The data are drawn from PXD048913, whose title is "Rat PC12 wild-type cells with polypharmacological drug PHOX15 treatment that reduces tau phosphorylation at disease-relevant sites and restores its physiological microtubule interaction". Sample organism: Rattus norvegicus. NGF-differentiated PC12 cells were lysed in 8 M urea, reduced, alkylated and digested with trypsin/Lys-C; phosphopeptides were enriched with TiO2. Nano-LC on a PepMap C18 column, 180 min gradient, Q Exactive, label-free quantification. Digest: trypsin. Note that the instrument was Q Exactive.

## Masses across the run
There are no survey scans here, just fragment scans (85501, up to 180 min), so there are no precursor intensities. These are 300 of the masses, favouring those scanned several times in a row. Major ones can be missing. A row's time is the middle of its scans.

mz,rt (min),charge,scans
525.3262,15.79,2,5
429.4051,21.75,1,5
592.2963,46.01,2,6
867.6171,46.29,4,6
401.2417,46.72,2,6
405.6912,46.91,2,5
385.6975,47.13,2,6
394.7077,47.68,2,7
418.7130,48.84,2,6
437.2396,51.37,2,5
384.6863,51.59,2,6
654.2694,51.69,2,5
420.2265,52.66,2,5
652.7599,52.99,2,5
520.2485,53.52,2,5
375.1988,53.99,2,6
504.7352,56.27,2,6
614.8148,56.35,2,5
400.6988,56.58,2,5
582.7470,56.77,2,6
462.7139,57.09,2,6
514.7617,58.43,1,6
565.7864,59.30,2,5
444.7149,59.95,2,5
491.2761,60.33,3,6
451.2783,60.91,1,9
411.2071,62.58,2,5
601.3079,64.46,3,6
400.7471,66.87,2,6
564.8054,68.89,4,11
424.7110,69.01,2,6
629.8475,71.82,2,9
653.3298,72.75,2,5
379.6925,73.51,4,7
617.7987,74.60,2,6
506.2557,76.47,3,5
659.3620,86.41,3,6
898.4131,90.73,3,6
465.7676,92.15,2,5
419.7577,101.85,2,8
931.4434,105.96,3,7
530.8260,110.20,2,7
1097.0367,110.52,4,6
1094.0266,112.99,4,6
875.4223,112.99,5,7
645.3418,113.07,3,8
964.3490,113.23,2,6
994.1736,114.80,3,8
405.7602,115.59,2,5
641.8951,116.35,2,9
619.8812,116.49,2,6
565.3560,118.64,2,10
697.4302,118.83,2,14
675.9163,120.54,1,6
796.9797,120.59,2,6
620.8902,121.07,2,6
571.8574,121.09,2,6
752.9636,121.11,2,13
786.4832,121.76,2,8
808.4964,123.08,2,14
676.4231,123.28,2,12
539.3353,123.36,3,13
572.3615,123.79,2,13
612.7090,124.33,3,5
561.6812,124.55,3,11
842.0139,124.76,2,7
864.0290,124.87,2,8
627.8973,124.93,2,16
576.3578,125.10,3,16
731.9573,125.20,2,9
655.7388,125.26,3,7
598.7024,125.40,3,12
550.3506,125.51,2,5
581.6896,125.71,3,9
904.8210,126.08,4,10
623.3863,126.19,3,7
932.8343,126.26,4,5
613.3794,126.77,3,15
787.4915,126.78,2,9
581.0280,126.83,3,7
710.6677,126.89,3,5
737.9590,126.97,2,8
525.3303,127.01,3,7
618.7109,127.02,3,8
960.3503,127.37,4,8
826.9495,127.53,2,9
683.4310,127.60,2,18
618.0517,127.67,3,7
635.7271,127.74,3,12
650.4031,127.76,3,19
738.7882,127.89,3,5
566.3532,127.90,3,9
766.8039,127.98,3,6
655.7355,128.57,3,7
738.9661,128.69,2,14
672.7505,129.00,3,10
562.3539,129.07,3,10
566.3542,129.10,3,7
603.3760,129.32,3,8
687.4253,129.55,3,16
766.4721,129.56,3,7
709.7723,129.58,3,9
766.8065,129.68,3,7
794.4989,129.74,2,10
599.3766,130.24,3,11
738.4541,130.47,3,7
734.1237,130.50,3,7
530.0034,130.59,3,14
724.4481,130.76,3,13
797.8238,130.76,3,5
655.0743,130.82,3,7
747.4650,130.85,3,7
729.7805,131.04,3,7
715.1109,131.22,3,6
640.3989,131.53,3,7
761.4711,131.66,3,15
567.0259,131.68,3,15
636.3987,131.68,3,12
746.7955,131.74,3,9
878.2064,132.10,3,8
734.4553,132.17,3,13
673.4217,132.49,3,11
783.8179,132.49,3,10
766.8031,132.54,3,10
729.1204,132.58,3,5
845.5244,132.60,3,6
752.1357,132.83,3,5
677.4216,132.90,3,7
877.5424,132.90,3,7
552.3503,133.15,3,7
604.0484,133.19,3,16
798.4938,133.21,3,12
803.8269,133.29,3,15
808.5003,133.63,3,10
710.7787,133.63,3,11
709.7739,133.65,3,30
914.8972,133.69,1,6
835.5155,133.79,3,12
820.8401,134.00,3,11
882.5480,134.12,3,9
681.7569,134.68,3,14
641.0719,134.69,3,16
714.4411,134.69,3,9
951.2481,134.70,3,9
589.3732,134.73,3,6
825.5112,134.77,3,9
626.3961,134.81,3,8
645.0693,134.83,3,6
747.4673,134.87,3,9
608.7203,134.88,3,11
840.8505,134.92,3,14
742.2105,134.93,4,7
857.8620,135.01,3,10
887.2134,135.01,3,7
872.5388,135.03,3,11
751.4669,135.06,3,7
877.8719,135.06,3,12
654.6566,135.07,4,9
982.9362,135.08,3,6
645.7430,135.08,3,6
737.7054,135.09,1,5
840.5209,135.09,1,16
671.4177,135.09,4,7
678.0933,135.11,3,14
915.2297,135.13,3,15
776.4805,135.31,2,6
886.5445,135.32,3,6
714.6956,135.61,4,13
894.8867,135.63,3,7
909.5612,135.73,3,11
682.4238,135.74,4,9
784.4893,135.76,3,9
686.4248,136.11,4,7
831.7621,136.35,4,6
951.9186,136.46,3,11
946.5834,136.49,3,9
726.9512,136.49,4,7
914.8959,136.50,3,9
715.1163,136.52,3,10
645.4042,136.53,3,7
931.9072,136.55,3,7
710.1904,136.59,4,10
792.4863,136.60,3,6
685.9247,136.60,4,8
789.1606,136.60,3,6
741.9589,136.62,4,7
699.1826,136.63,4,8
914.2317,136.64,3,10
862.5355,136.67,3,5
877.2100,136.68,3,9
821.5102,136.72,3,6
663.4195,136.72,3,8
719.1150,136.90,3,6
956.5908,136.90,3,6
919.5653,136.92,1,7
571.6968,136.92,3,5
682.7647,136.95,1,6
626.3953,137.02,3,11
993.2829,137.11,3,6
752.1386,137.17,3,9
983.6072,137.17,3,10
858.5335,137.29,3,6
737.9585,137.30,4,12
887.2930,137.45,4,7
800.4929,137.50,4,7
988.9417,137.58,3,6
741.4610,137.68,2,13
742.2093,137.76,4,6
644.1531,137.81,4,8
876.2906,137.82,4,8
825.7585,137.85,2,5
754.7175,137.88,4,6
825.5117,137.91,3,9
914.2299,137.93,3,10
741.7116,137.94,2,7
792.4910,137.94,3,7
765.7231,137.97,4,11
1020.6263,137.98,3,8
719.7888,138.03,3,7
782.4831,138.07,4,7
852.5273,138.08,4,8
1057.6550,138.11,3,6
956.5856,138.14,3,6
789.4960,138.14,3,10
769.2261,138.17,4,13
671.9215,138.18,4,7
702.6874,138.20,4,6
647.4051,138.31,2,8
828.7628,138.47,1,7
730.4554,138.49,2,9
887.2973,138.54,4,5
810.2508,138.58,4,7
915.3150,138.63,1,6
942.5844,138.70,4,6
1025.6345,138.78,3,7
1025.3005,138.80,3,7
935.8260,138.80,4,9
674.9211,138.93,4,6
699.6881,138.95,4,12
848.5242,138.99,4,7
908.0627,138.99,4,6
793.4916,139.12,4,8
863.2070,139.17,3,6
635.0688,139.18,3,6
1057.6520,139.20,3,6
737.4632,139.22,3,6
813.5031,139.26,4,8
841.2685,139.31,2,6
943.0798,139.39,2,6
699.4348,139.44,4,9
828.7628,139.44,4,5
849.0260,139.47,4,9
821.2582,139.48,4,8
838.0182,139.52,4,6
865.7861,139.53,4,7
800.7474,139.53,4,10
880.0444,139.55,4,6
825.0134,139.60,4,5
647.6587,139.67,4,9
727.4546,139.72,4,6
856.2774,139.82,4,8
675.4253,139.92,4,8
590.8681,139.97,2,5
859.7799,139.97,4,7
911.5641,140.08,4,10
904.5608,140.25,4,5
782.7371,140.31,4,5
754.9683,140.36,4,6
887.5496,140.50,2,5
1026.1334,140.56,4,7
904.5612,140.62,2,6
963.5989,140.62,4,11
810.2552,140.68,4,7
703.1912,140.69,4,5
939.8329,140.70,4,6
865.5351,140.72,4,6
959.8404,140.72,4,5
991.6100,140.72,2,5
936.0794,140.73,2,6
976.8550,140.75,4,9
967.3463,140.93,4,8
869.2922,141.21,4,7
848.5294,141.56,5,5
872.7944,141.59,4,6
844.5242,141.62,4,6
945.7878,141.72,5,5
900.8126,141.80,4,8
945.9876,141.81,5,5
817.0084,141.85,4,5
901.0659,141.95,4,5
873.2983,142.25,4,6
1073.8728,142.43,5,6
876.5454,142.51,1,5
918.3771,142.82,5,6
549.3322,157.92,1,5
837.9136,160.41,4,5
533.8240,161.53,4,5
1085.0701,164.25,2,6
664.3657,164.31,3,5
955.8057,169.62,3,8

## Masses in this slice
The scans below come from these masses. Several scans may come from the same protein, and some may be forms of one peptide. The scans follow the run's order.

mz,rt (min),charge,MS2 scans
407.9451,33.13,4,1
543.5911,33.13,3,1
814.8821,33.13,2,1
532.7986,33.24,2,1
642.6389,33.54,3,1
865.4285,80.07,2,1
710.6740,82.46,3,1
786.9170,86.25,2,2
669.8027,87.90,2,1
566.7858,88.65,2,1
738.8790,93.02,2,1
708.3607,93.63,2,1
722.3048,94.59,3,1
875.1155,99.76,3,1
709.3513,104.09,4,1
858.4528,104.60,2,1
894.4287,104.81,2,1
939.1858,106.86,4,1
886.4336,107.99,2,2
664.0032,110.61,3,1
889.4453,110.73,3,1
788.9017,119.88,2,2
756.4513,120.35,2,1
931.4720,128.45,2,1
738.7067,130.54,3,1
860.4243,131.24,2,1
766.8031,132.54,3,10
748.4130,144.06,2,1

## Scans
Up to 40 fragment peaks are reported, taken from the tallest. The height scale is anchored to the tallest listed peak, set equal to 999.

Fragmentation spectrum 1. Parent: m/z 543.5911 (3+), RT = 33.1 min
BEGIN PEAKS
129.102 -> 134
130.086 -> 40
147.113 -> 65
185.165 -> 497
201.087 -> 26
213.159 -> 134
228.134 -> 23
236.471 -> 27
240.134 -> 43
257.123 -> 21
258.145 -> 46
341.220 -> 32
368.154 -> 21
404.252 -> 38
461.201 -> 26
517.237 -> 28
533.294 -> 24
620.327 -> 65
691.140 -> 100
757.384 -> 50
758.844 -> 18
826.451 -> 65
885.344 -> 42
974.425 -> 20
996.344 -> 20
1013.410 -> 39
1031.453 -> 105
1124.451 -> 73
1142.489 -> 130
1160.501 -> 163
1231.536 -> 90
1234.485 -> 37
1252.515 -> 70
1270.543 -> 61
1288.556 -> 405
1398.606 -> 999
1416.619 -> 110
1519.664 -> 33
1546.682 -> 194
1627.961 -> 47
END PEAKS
Top hit: LVQGAEGGC[Carbamidomethyl]HSEKEK (90%)
From: HID1 domain containing (Hid1, D4A0C3)
Ions assigned:
mz,ion
1398.606,y13-H2O
185.165,a2
1288.556,y12
1160.501,y10
129.102,y1-H2O
213.159,b2
1142.489,y10-H2O
1416.619,y13
1031.453,y9
1231.536,y11
147.113,y1
620.327,y5
1270.543,y12-H2O
757.384,y6
258.145,y2-H2O
130.086,y1-NH3
404.252,y3
341.220,b3
201.087,internal AE
533.294,y4
228.134,internal VQ
257.123,internal QGA
974.425,y8

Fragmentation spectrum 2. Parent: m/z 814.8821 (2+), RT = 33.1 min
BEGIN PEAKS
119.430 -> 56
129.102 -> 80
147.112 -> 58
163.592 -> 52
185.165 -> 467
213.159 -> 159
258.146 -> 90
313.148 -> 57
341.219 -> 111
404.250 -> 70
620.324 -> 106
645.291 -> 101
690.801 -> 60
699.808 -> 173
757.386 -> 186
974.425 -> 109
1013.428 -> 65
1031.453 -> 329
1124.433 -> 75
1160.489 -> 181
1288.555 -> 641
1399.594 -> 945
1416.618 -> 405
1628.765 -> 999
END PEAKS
Same neutral mass as scan 1, in a different charge state and at about the same time. Recurring here: that scan's y3, y5, y6, y8, y9, y10, y12 and y13.
Top hit: LVQGAEGGC[Carbamidomethyl]HSEKEK (90%)
From: HID1 domain containing (Hid1, D4A0C3)
Ions assigned:
mz,ion
1628.765,prec
1399.594,y13-NH3
1288.555,y12
185.165,a2
1416.618,y13
1031.453,y9
757.386,y6
1160.489,y10
699.808,y13-H2O^2
213.159,b2
341.219,b3
974.425,y8
620.324,y5
258.146,y2-H2O
129.102,y1-H2O
404.250,y3
1013.428,y9-H2O
147.112,y1

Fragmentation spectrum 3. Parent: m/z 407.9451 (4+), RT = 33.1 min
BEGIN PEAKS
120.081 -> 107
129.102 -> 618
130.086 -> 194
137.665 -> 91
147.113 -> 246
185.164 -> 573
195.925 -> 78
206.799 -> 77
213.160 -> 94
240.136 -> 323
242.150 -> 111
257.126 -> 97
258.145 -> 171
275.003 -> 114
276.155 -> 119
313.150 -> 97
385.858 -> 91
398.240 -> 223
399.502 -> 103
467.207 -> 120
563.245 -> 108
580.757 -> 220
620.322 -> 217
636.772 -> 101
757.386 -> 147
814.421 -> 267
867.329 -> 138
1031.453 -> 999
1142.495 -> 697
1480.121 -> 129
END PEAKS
The same neutral mass as scan 1, at another charge and at about the same time. The peaks in common include that scan's b2, y1, y5, y6 and y9.
Top hit: LVQGAEGGC[Carbamidomethyl]HSEKEK (90%)
From: HID1 domain containing (Hid1, D4A0C3)
Ions assigned:
mz,ion
1031.453,y9
1142.495,y10-H2O
129.102,y1-H2O
185.164,a2
147.113,y1
398.240,b4
580.757,y10^2
620.322,y5
130.086,y1-NH3
258.145,y2-H2O
757.386,y6
276.155,y2
257.126,internal QGA
213.160,b2

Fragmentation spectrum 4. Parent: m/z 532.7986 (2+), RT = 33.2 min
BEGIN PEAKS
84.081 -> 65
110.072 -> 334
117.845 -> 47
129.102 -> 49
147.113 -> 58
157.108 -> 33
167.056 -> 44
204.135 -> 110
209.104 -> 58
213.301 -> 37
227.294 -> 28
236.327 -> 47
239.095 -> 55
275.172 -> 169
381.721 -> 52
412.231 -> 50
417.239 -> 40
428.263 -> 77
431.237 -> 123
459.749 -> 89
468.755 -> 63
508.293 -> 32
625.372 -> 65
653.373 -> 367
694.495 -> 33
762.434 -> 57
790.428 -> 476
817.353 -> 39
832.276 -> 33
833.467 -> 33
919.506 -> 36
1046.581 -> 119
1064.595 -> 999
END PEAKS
Top hit: RASLPQHAGK (90%)
From: Nucleolar and coiled-body phosphoprotein 1 (Nolc1, P41777)
Ions assigned:
mz,ion
1064.595,prec
790.428,b7
653.373,b6
110.072,imm H
275.172,y3
431.237,b8^2
204.135,y2
459.749,b9^2
428.263,b4
84.081,imm K-NH3
147.113,y1
209.104,internal HA
762.434,a7
412.231,y4
129.102,y1-H2O
508.293,b5-NH3

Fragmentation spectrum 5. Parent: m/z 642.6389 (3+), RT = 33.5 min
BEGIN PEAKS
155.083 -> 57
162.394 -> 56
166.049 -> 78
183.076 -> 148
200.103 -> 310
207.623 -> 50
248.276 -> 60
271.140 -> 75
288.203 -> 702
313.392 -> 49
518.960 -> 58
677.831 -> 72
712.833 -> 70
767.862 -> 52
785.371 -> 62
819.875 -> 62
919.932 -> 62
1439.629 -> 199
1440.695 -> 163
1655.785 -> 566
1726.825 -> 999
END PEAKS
Top hit: AQASQSTQAHENNRDIR (90%)
From: Coronin-7 (Coro7, O35828)
Ions assigned:
mz,ion
1726.825,y15
288.203,y2
1655.785,y14
200.103,b2
1440.695,y12
183.076,b2-NH3
271.140,b3

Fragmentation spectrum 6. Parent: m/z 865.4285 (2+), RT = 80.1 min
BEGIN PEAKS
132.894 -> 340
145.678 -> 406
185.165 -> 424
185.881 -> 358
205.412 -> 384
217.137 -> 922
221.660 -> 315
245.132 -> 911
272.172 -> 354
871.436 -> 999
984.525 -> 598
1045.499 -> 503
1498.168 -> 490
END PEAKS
Top hit: MLVEGSELQSGAQQPR (90%)
From: Thymidylate synthase (Tyms, P45352)
Ions assigned:
mz,ion
871.436,y8
217.137,a2
245.132,b2
984.525,y9
272.172,y2

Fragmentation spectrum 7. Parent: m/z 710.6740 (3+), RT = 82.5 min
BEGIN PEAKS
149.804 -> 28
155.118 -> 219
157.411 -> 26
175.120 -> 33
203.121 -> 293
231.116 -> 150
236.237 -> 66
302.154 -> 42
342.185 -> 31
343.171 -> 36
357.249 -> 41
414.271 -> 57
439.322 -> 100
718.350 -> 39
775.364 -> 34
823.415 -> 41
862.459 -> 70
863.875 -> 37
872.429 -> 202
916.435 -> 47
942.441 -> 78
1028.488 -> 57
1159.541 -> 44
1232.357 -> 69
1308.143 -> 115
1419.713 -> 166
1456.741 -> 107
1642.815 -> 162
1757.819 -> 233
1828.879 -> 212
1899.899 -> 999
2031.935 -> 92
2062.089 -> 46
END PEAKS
Top hit: VMAADADRPMLSPGGSC[Carbamidomethyl]GPIK (99%)
From: General transcription factor II-I (Gtf2i, Q5U2Y1)
Ions assigned:
mz,ion
1899.899,y19
203.121,a2
1757.819,y17
1828.879,y18
872.429,y9
1642.815,y16
231.116,b2
1456.741,y14
942.441,y10-NH3
414.271,y4
302.154,b3
357.249,y3
718.350,y7
343.171,internal ADR
775.364,y8
342.185,internal PML

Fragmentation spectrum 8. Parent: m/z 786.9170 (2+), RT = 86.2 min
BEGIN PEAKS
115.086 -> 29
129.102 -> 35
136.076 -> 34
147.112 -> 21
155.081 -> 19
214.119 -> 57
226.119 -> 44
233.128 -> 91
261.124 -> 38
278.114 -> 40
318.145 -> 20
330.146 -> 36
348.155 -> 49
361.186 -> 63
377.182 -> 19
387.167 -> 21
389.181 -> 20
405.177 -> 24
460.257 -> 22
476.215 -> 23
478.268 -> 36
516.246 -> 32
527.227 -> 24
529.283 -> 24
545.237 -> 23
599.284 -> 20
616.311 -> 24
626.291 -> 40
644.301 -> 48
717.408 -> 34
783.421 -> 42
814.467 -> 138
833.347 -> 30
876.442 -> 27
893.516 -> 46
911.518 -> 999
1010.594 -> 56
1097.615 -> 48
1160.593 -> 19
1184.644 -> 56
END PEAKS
Top hit: AGPYSSVPPPSVSLSK (99%)
From: Nucleolar and coiled-body phosphoprotein 1 (Nolc1, P41777)
Ions assigned:
mz,ion
911.518,y9
814.467,y8
233.128,internal PY-CO
361.186,a4
1010.594,y10
1184.644,y12
348.155,internal PYS
1097.615,y11
644.301,b7-H2O
893.516,y9-H2O
226.119,b3
261.124,internal PY
478.268,internal PPPSV
330.146,internal PYS-H2O
129.102,y1-H2O
136.076,imm Y
717.408,y7
405.177,internal GPYS
545.237,b6-H2O
476.215,b5
147.112,y1
389.181,b4
318.145,internal GPY
155.081,internal GP

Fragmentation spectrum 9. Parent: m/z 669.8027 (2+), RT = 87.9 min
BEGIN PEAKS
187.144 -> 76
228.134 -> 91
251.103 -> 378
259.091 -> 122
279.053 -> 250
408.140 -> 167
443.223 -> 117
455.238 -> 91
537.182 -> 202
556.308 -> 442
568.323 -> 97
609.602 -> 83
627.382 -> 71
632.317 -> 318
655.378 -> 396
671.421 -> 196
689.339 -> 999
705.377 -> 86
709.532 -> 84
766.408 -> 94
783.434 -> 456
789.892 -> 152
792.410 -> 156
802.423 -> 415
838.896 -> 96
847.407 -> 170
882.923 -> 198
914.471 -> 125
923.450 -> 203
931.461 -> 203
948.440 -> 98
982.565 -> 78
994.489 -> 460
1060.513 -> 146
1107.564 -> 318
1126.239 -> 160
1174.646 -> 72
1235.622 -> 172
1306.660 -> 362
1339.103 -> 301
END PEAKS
Top hit: DYEEIGPSIC[Carbamidomethyl]R (99%)
From: Actin-related protein 3 (Actr3, Q4V7C7)
Ions assigned:
mz,ion
689.339,y6
802.423,y7
251.103,a2
632.317,y5
931.461,y8
537.182,b4
408.140,b3
1060.513,y9
Probably mixed in: KENALVQMADGSQAQLAMSHLNGHK, 4+, precursor 670.33. Ions: b4 443.223, y4 455.238, b5 556.308, y5 568.323, b6 655.378, y6 705.377, b7 783.434, y7 792.410, b8 914.471, y8 923.450, y9 994.489, y10 1107.564, y11 1235.622, y12 1306.660

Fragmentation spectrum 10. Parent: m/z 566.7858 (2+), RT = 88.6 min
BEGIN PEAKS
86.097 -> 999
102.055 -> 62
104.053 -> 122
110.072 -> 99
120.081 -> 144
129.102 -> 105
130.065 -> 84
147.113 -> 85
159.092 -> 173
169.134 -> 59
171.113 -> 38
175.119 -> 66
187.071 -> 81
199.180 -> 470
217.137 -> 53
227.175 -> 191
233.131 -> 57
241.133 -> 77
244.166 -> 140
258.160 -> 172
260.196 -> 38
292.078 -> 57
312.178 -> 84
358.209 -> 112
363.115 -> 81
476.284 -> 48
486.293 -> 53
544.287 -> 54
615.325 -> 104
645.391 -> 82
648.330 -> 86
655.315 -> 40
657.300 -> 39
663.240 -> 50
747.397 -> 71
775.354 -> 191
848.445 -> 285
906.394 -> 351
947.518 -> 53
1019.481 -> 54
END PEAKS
Top hit: IIMC[Carbamidomethyl]AWNPK (99%)
From: Thymidylate synthase (Tyms, P45352)
Ions assigned:
mz,ion
86.097,imm L/I
199.180,a2
906.394,y7
775.354,b6
227.175,b2
159.092,imm W
244.166,y2
104.053,imm M
358.209,b3
129.102,y1-H2O
615.325,y5
147.113,y1
363.115,internal MC[Carbamidomethyl]A
292.078,internal MC[Carbamidomethyl]
544.287,y4
1019.481,y8

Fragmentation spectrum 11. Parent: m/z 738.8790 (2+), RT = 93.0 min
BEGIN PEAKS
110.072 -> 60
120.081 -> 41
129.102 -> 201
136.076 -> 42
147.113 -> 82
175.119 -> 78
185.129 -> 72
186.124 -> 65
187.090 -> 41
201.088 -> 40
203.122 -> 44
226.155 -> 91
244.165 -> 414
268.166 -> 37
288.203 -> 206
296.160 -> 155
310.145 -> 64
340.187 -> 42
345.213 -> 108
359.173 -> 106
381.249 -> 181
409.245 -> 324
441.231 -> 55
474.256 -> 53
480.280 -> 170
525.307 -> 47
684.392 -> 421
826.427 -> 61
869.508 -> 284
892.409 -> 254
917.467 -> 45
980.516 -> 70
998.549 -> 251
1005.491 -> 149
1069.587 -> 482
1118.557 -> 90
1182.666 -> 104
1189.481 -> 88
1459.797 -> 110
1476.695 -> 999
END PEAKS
Top hit: MVQLLGSNLSSGDR (90%)
From: HEAT repeat-containing protein 1 (Heatr1, M0R3U0)
Ions assigned:
mz,ion
892.409,y9
1005.491,y10
359.173,b3
175.119,y1
826.427,b8-NH3
203.122,a2

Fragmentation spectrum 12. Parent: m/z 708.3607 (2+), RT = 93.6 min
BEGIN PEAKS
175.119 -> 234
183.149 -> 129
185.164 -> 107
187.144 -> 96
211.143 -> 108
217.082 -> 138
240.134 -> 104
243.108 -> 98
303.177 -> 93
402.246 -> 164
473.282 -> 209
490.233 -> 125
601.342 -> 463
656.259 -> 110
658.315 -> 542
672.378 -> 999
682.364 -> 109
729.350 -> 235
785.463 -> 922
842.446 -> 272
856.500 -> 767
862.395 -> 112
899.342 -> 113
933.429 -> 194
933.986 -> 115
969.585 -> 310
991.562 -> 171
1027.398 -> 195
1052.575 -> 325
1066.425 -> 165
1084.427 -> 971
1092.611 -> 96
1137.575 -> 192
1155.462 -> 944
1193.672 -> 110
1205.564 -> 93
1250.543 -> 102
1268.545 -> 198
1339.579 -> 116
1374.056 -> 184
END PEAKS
Top hit: SEFPILAPGGGGGEK (90%)
From: A-kinase anchor protein 1, mitochondrial (Akap1, O88884)
Ions assigned:
mz,ion
658.315,y8
1052.575,y12
729.350,y9
217.082,b2
Probably mixed in: C[Carbamidomethyl]THWAEGGQGALALAQAVQR, 3+, precursor 708.68. Ions: y1 175.119, y2 303.177, y3 402.246, y4 473.282, y5 601.342, b5 656.259, y6 672.378, y7 785.463, y8 856.500, b8 899.342, y9 969.585, b10 1084.427, b11 1155.462, b12 1268.545, b13 1339.579

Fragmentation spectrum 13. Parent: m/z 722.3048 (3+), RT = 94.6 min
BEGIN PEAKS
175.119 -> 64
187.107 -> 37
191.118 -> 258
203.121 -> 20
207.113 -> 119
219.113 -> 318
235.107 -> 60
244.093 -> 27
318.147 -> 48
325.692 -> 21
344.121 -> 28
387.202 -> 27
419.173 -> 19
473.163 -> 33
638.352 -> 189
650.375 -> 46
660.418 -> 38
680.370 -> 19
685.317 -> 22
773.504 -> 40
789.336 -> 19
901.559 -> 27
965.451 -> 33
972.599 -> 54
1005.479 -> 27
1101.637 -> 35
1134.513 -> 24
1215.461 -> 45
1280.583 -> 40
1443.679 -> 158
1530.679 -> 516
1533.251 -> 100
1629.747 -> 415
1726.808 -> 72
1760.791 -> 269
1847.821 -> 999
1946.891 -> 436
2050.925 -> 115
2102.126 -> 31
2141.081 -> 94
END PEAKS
Top hit: SFLENMEVEC[Carbamidomethyl]HYQC[Carbamidomethyl]YR (90%)
From: Cytochrome c oxidase assembly factor 7 (Coa7, A6JYU7)
Ions assigned:
mz,ion
207.113,a2
175.119,y1
235.107,b2
1215.461,y8
789.336,y5
Probably mixed in: AFVSMVYSEEGAEDRTFAR, 3+, precursor 722.34. Ions: b2 219.113, y5 650.375, y11 1280.583, y13 1530.679, y14 1629.747, y15 1760.791, y16 1847.821, y17 1946.891

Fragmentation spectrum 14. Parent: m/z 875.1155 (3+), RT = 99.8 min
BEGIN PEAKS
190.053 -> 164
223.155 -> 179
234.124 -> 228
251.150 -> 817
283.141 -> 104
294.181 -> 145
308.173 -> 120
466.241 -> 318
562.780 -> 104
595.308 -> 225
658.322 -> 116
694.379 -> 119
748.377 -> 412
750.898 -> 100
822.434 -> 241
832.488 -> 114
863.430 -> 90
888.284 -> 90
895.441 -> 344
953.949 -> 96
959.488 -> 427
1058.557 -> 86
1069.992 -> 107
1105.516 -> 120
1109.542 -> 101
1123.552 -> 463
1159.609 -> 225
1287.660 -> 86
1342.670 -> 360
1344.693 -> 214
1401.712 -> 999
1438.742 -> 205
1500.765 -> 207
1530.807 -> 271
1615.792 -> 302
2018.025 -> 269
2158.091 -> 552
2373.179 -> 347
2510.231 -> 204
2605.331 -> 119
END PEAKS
Top hit: LHGGTPANFLDVGGGATVHQVTEAFK (99%)
From: Succinate--CoA ligase [ADP-forming] subunit beta, mitochondrial (Sucla2, A0A8I6A1U8)
Ions assigned:
mz,ion
1401.712,y14
251.150,b2
2158.091,y21
1123.552,b11
959.488,y8
748.377,b8
2373.179,y24
895.441,b9
466.241,b5
1615.792,y16
822.434,y7
1159.609,y10
595.308,y5
1344.693,y13
1500.765,y15
2510.231,y25
223.155,a2
294.181,y2
308.173,b3
694.379,y6
658.322,internal PANFLD
283.141,internal PAN
750.898,y15^2
1058.557,y9
1287.660,y12

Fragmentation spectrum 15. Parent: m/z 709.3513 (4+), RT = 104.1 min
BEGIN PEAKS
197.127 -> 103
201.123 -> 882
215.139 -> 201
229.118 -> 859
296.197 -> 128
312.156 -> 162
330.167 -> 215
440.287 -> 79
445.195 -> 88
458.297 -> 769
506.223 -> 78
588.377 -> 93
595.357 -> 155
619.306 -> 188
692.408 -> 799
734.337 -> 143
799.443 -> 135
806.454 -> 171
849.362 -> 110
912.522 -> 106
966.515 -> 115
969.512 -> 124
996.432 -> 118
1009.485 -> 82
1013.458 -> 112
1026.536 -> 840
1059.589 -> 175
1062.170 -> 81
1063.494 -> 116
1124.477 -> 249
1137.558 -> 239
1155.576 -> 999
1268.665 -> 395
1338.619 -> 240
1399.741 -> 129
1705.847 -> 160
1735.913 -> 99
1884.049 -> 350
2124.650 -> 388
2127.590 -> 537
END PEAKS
Top hit: VETIDDFKVEDFQIEGYNPHPTIK (90%)
From: Thymidylate synthase (Tyms, P45352)
Ions assigned:
mz,ion
1155.576,y10
201.123,a2
229.118,b2
1026.536,y9
692.408,y6
458.297,y4
1268.665,y11
1137.558,y10-H2O
330.167,b3
215.139,internal TI
806.454,y7
312.156,b3-H2O
595.357,y5
969.512,y8
1063.494,b18-NH3^2
197.127,internal TI-H2O
445.195,internal TIDD
440.287,y4-H2O
506.223,internal DDFK

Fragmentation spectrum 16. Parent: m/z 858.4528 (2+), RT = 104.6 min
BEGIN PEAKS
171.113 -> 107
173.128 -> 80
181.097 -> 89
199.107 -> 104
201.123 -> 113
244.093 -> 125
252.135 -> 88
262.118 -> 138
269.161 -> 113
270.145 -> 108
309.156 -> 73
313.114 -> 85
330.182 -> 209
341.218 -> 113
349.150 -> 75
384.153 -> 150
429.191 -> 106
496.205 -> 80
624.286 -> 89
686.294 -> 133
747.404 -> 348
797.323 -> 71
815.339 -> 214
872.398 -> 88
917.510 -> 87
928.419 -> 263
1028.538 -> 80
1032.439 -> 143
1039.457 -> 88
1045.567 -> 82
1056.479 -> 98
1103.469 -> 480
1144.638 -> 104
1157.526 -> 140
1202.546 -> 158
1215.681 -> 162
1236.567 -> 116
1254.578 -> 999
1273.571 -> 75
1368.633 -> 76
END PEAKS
Top hit: DQSAVAVQGLPEGVAFK (90%)
From: General transcription factor II-I (Gtf2i, Q5U2Y1)
Ions assigned:
mz,ion
747.404,y7
1215.681,y12
384.153,b4-H2O
244.093,b2
341.218,internal AVAV
1144.638,y11
917.510,y9
313.114,b3-H2O
1045.567,y10
1028.538,y10-NH3
Probably mixed in: LSFNPTQLEEQC[Carbamidomethyl]HI, 2+, precursor 858.41. Ions: b2 201.123, y2 269.161, y3 429.191, y5 686.294, y6 815.339, y7 928.419, y8 1056.479, y9 1157.526, y10 1254.578

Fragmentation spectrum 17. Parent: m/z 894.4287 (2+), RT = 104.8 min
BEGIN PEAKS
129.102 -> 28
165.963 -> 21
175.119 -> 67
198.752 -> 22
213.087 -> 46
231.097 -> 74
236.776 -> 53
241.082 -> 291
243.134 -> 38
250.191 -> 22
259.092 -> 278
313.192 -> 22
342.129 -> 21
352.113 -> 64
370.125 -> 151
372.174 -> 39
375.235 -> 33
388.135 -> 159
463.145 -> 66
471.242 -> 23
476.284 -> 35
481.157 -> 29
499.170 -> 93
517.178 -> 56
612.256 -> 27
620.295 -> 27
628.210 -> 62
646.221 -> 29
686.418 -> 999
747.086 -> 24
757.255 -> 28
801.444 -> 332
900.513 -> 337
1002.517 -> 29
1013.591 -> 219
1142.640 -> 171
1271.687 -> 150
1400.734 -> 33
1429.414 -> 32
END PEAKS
Top hit: EEEEEELVDPLTTVR (99%)
From: Cytochrome b-c1 complex subunit 6, mitochondrial (Uqcrh, Q5M9I5)
Ions assigned:
mz,ion
686.418,y6
900.513,y8
801.444,y7
241.082,b2-H2O
259.092,b2
1013.591,y9
1142.640,y10
388.135,b3
370.125,b3-H2O
1271.687,y11
499.170,b4-H2O
231.097,a2
175.119,y1
628.210,b5-H2O
517.178,b4
213.087,internal DP
372.174,internal EEL
243.134,internal EL
476.284,y4
1400.734,y12
375.235,y3
646.221,b5
757.255,b6-H2O
471.242,internal EELV

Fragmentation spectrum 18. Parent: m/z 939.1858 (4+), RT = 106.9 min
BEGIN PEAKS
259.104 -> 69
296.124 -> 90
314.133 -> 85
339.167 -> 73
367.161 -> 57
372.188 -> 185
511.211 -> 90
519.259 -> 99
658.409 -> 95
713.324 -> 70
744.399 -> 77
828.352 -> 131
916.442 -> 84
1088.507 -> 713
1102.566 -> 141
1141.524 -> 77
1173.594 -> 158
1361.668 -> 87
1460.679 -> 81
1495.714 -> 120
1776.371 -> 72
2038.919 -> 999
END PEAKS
Top hit: AVEFHEDLFPDTAGSVPASDAHTWWAGDNQQVQK (60%)
From: Coronin-7 (Coro7, O35828), if the peptide is right
Ions assigned:
mz,ion
2038.919,y18
1088.507,b9
828.352,b7
296.124,internal PDT-H2O
314.133,internal PDT
916.442,y8
1460.679,y12
1141.524,y21^2
744.399,y6
713.324,b6

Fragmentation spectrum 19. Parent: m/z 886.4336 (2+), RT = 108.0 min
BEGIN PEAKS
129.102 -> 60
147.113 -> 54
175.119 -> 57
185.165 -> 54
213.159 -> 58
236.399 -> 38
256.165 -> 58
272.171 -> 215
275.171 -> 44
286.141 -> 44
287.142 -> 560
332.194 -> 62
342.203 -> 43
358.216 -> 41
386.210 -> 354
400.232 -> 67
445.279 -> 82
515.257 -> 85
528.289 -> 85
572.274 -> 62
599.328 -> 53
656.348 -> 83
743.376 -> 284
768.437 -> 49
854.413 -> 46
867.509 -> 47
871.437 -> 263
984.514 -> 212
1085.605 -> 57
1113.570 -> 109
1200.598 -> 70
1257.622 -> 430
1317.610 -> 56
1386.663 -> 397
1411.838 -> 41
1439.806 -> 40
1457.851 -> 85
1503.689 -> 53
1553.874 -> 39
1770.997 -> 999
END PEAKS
Compared with scan 6, the neutral mass is about 42.01 Da heavier. Shared peaks include that scan's y2, y8 and y9. Moved by the same mass: scan 6's b2 to 287.142.
Top hit: [Acetyl]-MLVEGSELQSGAQQPR (99%)
From: Thymidylate synthase (Tyms, P45352)
Ions assigned:
mz,ion
287.142,b2
1257.622,y12
1386.663,y13
386.210,b3
743.376,y7
871.437,y8
272.171,y2
984.514,y9
1113.570,y10
515.257,b4
528.289,y4
656.348,y6
1200.598,y11
400.232,y3
572.274,b5
213.159,internal LV
175.119,y1
185.165,internal LV-CO
599.328,y5
854.413,y8-NH3
286.141,internal VEG
342.203,internal LVE
358.216,a3

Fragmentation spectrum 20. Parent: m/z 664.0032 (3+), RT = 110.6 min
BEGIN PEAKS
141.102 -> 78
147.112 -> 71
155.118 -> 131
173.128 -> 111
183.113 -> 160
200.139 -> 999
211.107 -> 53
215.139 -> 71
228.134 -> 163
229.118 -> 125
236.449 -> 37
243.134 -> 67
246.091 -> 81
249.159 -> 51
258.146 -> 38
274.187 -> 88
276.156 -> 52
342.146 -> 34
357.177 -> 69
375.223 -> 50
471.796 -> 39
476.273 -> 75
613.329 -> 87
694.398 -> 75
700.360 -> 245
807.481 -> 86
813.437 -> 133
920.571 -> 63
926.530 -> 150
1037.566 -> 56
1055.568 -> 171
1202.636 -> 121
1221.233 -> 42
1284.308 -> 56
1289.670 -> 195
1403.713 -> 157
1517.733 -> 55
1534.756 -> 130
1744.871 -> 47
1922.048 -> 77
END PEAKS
Top hit: NIEVMNSFELLSHTVEK (99%)
From: COP9 signalosome complex subunit 6 (Cops6, A0ABK0LM17)
Ions assigned:
mz,ion
200.139,a2
700.360,y6
1289.670,y11
1055.568,y9
228.134,b2
1403.713,y12
926.530,y8
813.437,y7
1534.756,y13
229.118,internal EV
1202.636,y10
613.329,y5
246.091,internal MN
476.273,y4
147.112,y1
215.139,internal IE-CO
357.177,b3
243.134,internal IE
1037.566,y9-H2O
1517.733,y13-NH3
211.107,b2-NH3
276.156,y2
375.223,y3
1744.871,y15-H2O
258.146,y2-H2O

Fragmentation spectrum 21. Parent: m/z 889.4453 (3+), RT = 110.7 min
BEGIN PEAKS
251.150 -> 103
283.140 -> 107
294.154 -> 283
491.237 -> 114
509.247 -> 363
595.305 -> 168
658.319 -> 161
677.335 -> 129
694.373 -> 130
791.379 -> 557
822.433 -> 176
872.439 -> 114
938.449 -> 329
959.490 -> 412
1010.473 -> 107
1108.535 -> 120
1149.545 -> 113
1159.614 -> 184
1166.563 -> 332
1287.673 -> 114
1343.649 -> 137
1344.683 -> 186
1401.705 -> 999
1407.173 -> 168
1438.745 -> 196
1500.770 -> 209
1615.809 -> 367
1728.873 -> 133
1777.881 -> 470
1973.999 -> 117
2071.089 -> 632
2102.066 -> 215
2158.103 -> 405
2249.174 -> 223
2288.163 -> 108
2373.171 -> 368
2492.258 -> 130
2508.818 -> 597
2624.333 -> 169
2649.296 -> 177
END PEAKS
Relative to scan 14, this peptide measures about 42.99 Da heavier. Recurring here: that scan's y8, y10, y12, y13, y14, y15, y16 and y21. Shifted by that mass: scan 14's b8 to 791.379, b9 to 938.449, b11 to 1166.563.
Top hit: [Carbamyl]-LHGGTPANFLDVGGGATVHQVTEAFK (90%)
From: Succinate--CoA ligase [ADP-forming] subunit beta, mitochondrial (Sucla2, A0A8I6A1U8)
Ions assigned:
mz,ion
1401.705,y14
791.379,b8
959.490,y8
2158.103,y21
2373.171,b24
1615.809,y16
509.247,b5
1166.563,b11
938.449,b9
294.154,b2
1500.770,y15
1344.683,y13
1159.614,y10
822.433,y7
595.305,y5
658.319,internal PANFLD
1728.873,y17
2492.258,y25-H2O
694.373,y6
677.335,b7
491.237,b5-H2O
1287.673,y12
1149.545,b11-NH3
283.140,internal PAN

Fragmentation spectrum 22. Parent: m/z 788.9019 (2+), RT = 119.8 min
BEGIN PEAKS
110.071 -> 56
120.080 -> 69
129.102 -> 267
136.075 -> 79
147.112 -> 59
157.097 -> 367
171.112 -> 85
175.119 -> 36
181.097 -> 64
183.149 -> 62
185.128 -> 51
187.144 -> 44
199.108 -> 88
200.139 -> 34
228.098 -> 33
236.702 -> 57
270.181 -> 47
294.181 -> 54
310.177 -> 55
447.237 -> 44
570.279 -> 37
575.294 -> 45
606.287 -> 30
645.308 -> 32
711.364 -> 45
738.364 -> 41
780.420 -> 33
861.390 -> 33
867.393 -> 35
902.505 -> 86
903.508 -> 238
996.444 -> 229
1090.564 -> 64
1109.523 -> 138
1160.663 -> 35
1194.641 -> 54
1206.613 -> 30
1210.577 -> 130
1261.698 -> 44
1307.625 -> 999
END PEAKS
Top hit: not identified

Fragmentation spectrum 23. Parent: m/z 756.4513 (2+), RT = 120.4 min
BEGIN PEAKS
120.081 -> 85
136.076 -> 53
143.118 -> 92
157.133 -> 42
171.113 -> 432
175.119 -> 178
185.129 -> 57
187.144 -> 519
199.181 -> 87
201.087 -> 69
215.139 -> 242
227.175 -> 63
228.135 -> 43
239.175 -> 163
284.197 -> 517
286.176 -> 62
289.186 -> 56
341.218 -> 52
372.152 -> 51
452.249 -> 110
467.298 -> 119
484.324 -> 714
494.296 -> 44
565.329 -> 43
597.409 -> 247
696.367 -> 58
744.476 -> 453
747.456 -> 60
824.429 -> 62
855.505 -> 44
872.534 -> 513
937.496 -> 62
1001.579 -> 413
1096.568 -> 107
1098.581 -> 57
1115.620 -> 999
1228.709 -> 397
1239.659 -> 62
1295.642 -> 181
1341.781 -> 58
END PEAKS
Top hit: VALLNEQFLPLVR (99%)
From: HEAT repeat-containing protein 1 (Heatr1, M0R3U0)
Ions assigned:
mz,ion
1115.620,y9
484.324,y4
284.197,b3
872.534,y7
744.476,y6
171.113,b2
1001.579,y8
1228.709,y10
597.409,y5
175.119,y1
467.298,y4-NH3
143.118,a2
199.181,internal LL-CO
120.081,imm F
227.175,internal LL
1341.781,y11
185.129,internal AL
341.218,internal LLN
372.152,internal NEQ
855.505,y7-NH3
494.296,b5-NH3
228.135,internal LN
157.133,internal AL-CO

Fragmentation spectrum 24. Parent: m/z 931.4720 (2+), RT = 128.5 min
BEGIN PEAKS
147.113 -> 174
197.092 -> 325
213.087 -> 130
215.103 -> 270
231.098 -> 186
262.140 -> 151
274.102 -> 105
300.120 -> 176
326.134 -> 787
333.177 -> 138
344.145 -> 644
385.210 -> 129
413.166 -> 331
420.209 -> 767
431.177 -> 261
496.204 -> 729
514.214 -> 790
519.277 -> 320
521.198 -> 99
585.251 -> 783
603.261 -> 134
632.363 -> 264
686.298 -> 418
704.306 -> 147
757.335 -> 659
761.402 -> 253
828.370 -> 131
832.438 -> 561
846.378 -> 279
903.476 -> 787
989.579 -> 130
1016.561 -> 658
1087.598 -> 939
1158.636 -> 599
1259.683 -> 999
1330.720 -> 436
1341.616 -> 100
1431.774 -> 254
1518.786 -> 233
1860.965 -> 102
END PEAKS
Top hit: [Acetyl]-ATESTATAAIAAELVSADK (99%)
From: Nuclear autoantigenic sperm protein (Nasp, Q66HD3)
Ions assigned:
mz,ion
1259.683,y13
1087.598,y11
514.214,b5-H2O
326.134,b3-H2O
903.476,y9
585.251,b6-H2O
420.209,y4
757.335,b8-H2O
1016.561,y10
344.145,b3
1158.636,y12
832.438,y8
1330.720,y14
686.298,b7-H2O
413.166,b4-H2O
197.092,b2-H2O
519.277,y5
846.378,b9
215.103,b2
632.363,y6
431.177,b4
1431.774,y15
761.402,y7
1518.786,y16
231.098,internal TE
147.113,y1
262.140,y2
704.306,b7
333.177,y3
603.261,b6
828.370,b9-H2O
213.087,internal TE-H2O
385.210,internal IAAE
274.102,internal SAD

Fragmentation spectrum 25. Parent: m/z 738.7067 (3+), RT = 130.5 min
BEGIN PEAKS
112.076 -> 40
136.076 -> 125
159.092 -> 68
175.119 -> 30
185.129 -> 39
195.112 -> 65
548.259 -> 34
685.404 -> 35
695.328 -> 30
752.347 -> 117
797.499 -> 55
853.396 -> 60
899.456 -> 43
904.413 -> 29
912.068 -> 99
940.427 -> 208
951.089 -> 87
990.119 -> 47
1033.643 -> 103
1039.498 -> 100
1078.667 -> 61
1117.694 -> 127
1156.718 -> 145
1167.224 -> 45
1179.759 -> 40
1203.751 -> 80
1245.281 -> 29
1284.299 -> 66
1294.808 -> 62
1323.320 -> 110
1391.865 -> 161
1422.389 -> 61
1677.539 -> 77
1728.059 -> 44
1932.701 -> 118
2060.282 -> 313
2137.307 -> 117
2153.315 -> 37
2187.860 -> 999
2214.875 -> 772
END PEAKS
Top hit: LAWTGIQEYLVSTGFNQMR (99%)
From: Coronin-7 (Coro7, O35828)
Ions assigned:
mz,ion
940.427,y8
136.076,imm Y
752.347,y6
1039.498,y9
159.092,imm W
853.396,y7
899.456,b8
185.129,b2
548.259,y4
695.328,y5
175.119,y1

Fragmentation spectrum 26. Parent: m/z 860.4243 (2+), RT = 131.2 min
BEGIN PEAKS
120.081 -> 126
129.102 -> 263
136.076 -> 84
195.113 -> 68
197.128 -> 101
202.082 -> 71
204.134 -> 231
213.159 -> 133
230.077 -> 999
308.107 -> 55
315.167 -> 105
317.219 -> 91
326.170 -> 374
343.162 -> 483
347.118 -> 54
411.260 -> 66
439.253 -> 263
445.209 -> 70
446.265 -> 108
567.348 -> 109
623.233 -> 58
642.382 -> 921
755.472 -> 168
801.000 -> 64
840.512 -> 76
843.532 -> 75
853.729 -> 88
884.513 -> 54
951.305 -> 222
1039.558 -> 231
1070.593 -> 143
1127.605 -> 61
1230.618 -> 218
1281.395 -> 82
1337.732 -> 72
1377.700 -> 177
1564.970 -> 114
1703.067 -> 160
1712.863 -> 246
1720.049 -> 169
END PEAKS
Top hit: DNLFC[Carbamidomethyl]WEIPVEIKG (99%)
From: NPC intracellular cholesterol transporter 2 (Npc2, F7FJQ3)
Ions assigned:
mz,ion
230.077,b2
642.382,y6
343.162,b3
326.170,internal PVE
439.253,internal EIPV
204.134,y2
1230.618,y10
1377.700,y11
755.472,y7
1070.593,y9
120.081,imm F
567.348,internal PVEIK
446.265,y4
315.167,a3
197.128,internal PV
317.219,y3
202.082,a2
623.233,internal FC[Carbamidomethyl]WE
308.107,internal FC[Carbamidomethyl]
347.118,internal C[Carbamidomethyl]W
884.513,y8

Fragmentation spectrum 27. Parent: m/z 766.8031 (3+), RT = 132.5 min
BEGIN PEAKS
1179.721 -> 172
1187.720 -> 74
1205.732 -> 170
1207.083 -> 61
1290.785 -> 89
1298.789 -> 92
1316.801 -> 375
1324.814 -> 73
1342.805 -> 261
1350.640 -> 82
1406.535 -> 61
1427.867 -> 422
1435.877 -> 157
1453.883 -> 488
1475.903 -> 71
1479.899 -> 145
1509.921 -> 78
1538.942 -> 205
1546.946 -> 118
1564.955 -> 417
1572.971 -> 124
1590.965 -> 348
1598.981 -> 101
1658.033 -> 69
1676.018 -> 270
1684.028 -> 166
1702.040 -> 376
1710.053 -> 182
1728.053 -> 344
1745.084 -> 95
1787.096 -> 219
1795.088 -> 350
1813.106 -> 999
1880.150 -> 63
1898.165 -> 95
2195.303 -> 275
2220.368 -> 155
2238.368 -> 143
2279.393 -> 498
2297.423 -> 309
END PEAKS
Top hit: no reliable match

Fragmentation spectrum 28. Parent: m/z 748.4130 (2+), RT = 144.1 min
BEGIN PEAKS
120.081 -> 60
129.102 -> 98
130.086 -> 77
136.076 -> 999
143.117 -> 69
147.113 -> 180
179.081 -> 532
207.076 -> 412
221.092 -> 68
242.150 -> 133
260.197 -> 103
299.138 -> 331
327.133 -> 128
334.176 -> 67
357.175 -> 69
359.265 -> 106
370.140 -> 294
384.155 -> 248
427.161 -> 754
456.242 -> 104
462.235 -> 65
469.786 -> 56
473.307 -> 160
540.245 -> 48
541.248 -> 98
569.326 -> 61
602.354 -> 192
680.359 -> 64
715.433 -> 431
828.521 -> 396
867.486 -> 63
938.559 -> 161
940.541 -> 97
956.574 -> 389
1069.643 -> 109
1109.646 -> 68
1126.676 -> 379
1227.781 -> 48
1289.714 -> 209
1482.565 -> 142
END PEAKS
Top hit: not identified

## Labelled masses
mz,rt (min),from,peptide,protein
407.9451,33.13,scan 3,LVQGAEGGC[Carbamidomethyl]HSEKEK,Hid1
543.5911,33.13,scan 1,LVQGAEGGC[Carbamidomethyl]HSEKEK,Hid1
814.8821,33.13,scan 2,LVQGAEGGC[Carbamidomethyl]HSEKEK,Hid1
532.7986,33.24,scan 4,RASLPQHAGK,Nolc1
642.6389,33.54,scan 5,AQASQSTQAHENNRDIR,Coro7
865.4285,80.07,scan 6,MLVEGSELQSGAQQPR,Tyms
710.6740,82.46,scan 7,VMAADADRPMLSPGGSC[Carbamidomethyl]GPIK,Gtf2i
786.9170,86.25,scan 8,AGPYSSVPPPSVSLSK,Nolc1
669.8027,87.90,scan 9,DYEEIGPSIC[Carbamidomethyl]R,Actr3
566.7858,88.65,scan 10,IIMC[Carbamidomethyl]AWNPK,Tyms
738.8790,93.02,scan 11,MVQLLGSNLSSGDR,Heatr1
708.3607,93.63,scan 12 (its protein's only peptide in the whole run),SEFPILAPGGGGGEK,Akap1 (rests on one peptide)
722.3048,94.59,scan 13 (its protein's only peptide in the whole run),SFLENMEVEC[Carbamidomethyl]HYQC[Carbamidomethyl]YR,Coa7 (rests on one peptide)
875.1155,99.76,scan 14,LHGGTPANFLDVGGGATVHQVTEAFK,Sucla2
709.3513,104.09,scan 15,VETIDDFKVEDFQIEGYNPHPTIK,Tyms
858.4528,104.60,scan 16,DQSAVAVQGLPEGVAFK,Gtf2i
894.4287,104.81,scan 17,EEEEEELVDPLTTVR,Uqcrh
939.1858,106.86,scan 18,AVEFHEDLFPDTAGSVPASDAHTWWAGDNQQVQK (uncertain),"Coro7, if the peptide is right"
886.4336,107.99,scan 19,[Acetyl]-MLVEGSELQSGAQQPR,Tyms
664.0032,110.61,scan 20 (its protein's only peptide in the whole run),NIEVMNSFELLSHTVEK,Cops6 (rests on one peptide)
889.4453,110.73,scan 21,[Carbamyl]-LHGGTPANFLDVGGGATVHQVTEAFK,Sucla2
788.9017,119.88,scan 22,unknown,-
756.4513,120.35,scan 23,VALLNEQFLPLVR,Heatr1
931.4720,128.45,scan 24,[Acetyl]-ATESTATAAIAAELVSADK,Nasp
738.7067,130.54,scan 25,LAWTGIQEYLVSTGFNQMR,Coro7
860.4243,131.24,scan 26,DNLFC[Carbamidomethyl]WEIPVEIKG,Npc2
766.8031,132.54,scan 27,unknown,-
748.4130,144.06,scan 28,unknown,-

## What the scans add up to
- Scans 4 and 8: 2 peptides of Nucleolar and coiled-body phosphoprotein 1 (Nolc1, P41777). These scans cover residues 111-120 and 296-311 of its 704 residues.
- Scans 5 and 25: 2 peptides of Coronin-7 (Coro7, O35828). These scans cover residues 201-236 of its 922 residues. Scan 18 may belong here too.
- Scans 6, 10, 15 and 19: 3 peptides of Thymidylate synthase (Tyms, P45352). These scans cover residues 1-16, 171-179 and 279-302 of its 307 residues.
- Scans 7 and 16: 2 peptides of General transcription factor II-I (Gtf2i, Q5U2Y1). These scans cover residues 144-160 and 199-219 of its 979 residues.
- Scans 11 and 23: 2 peptides of HEAT repeat-containing protein 1 (Heatr1, M0R3U0). These scans cover residues 418-430 and 664-677 of its 2143 residues.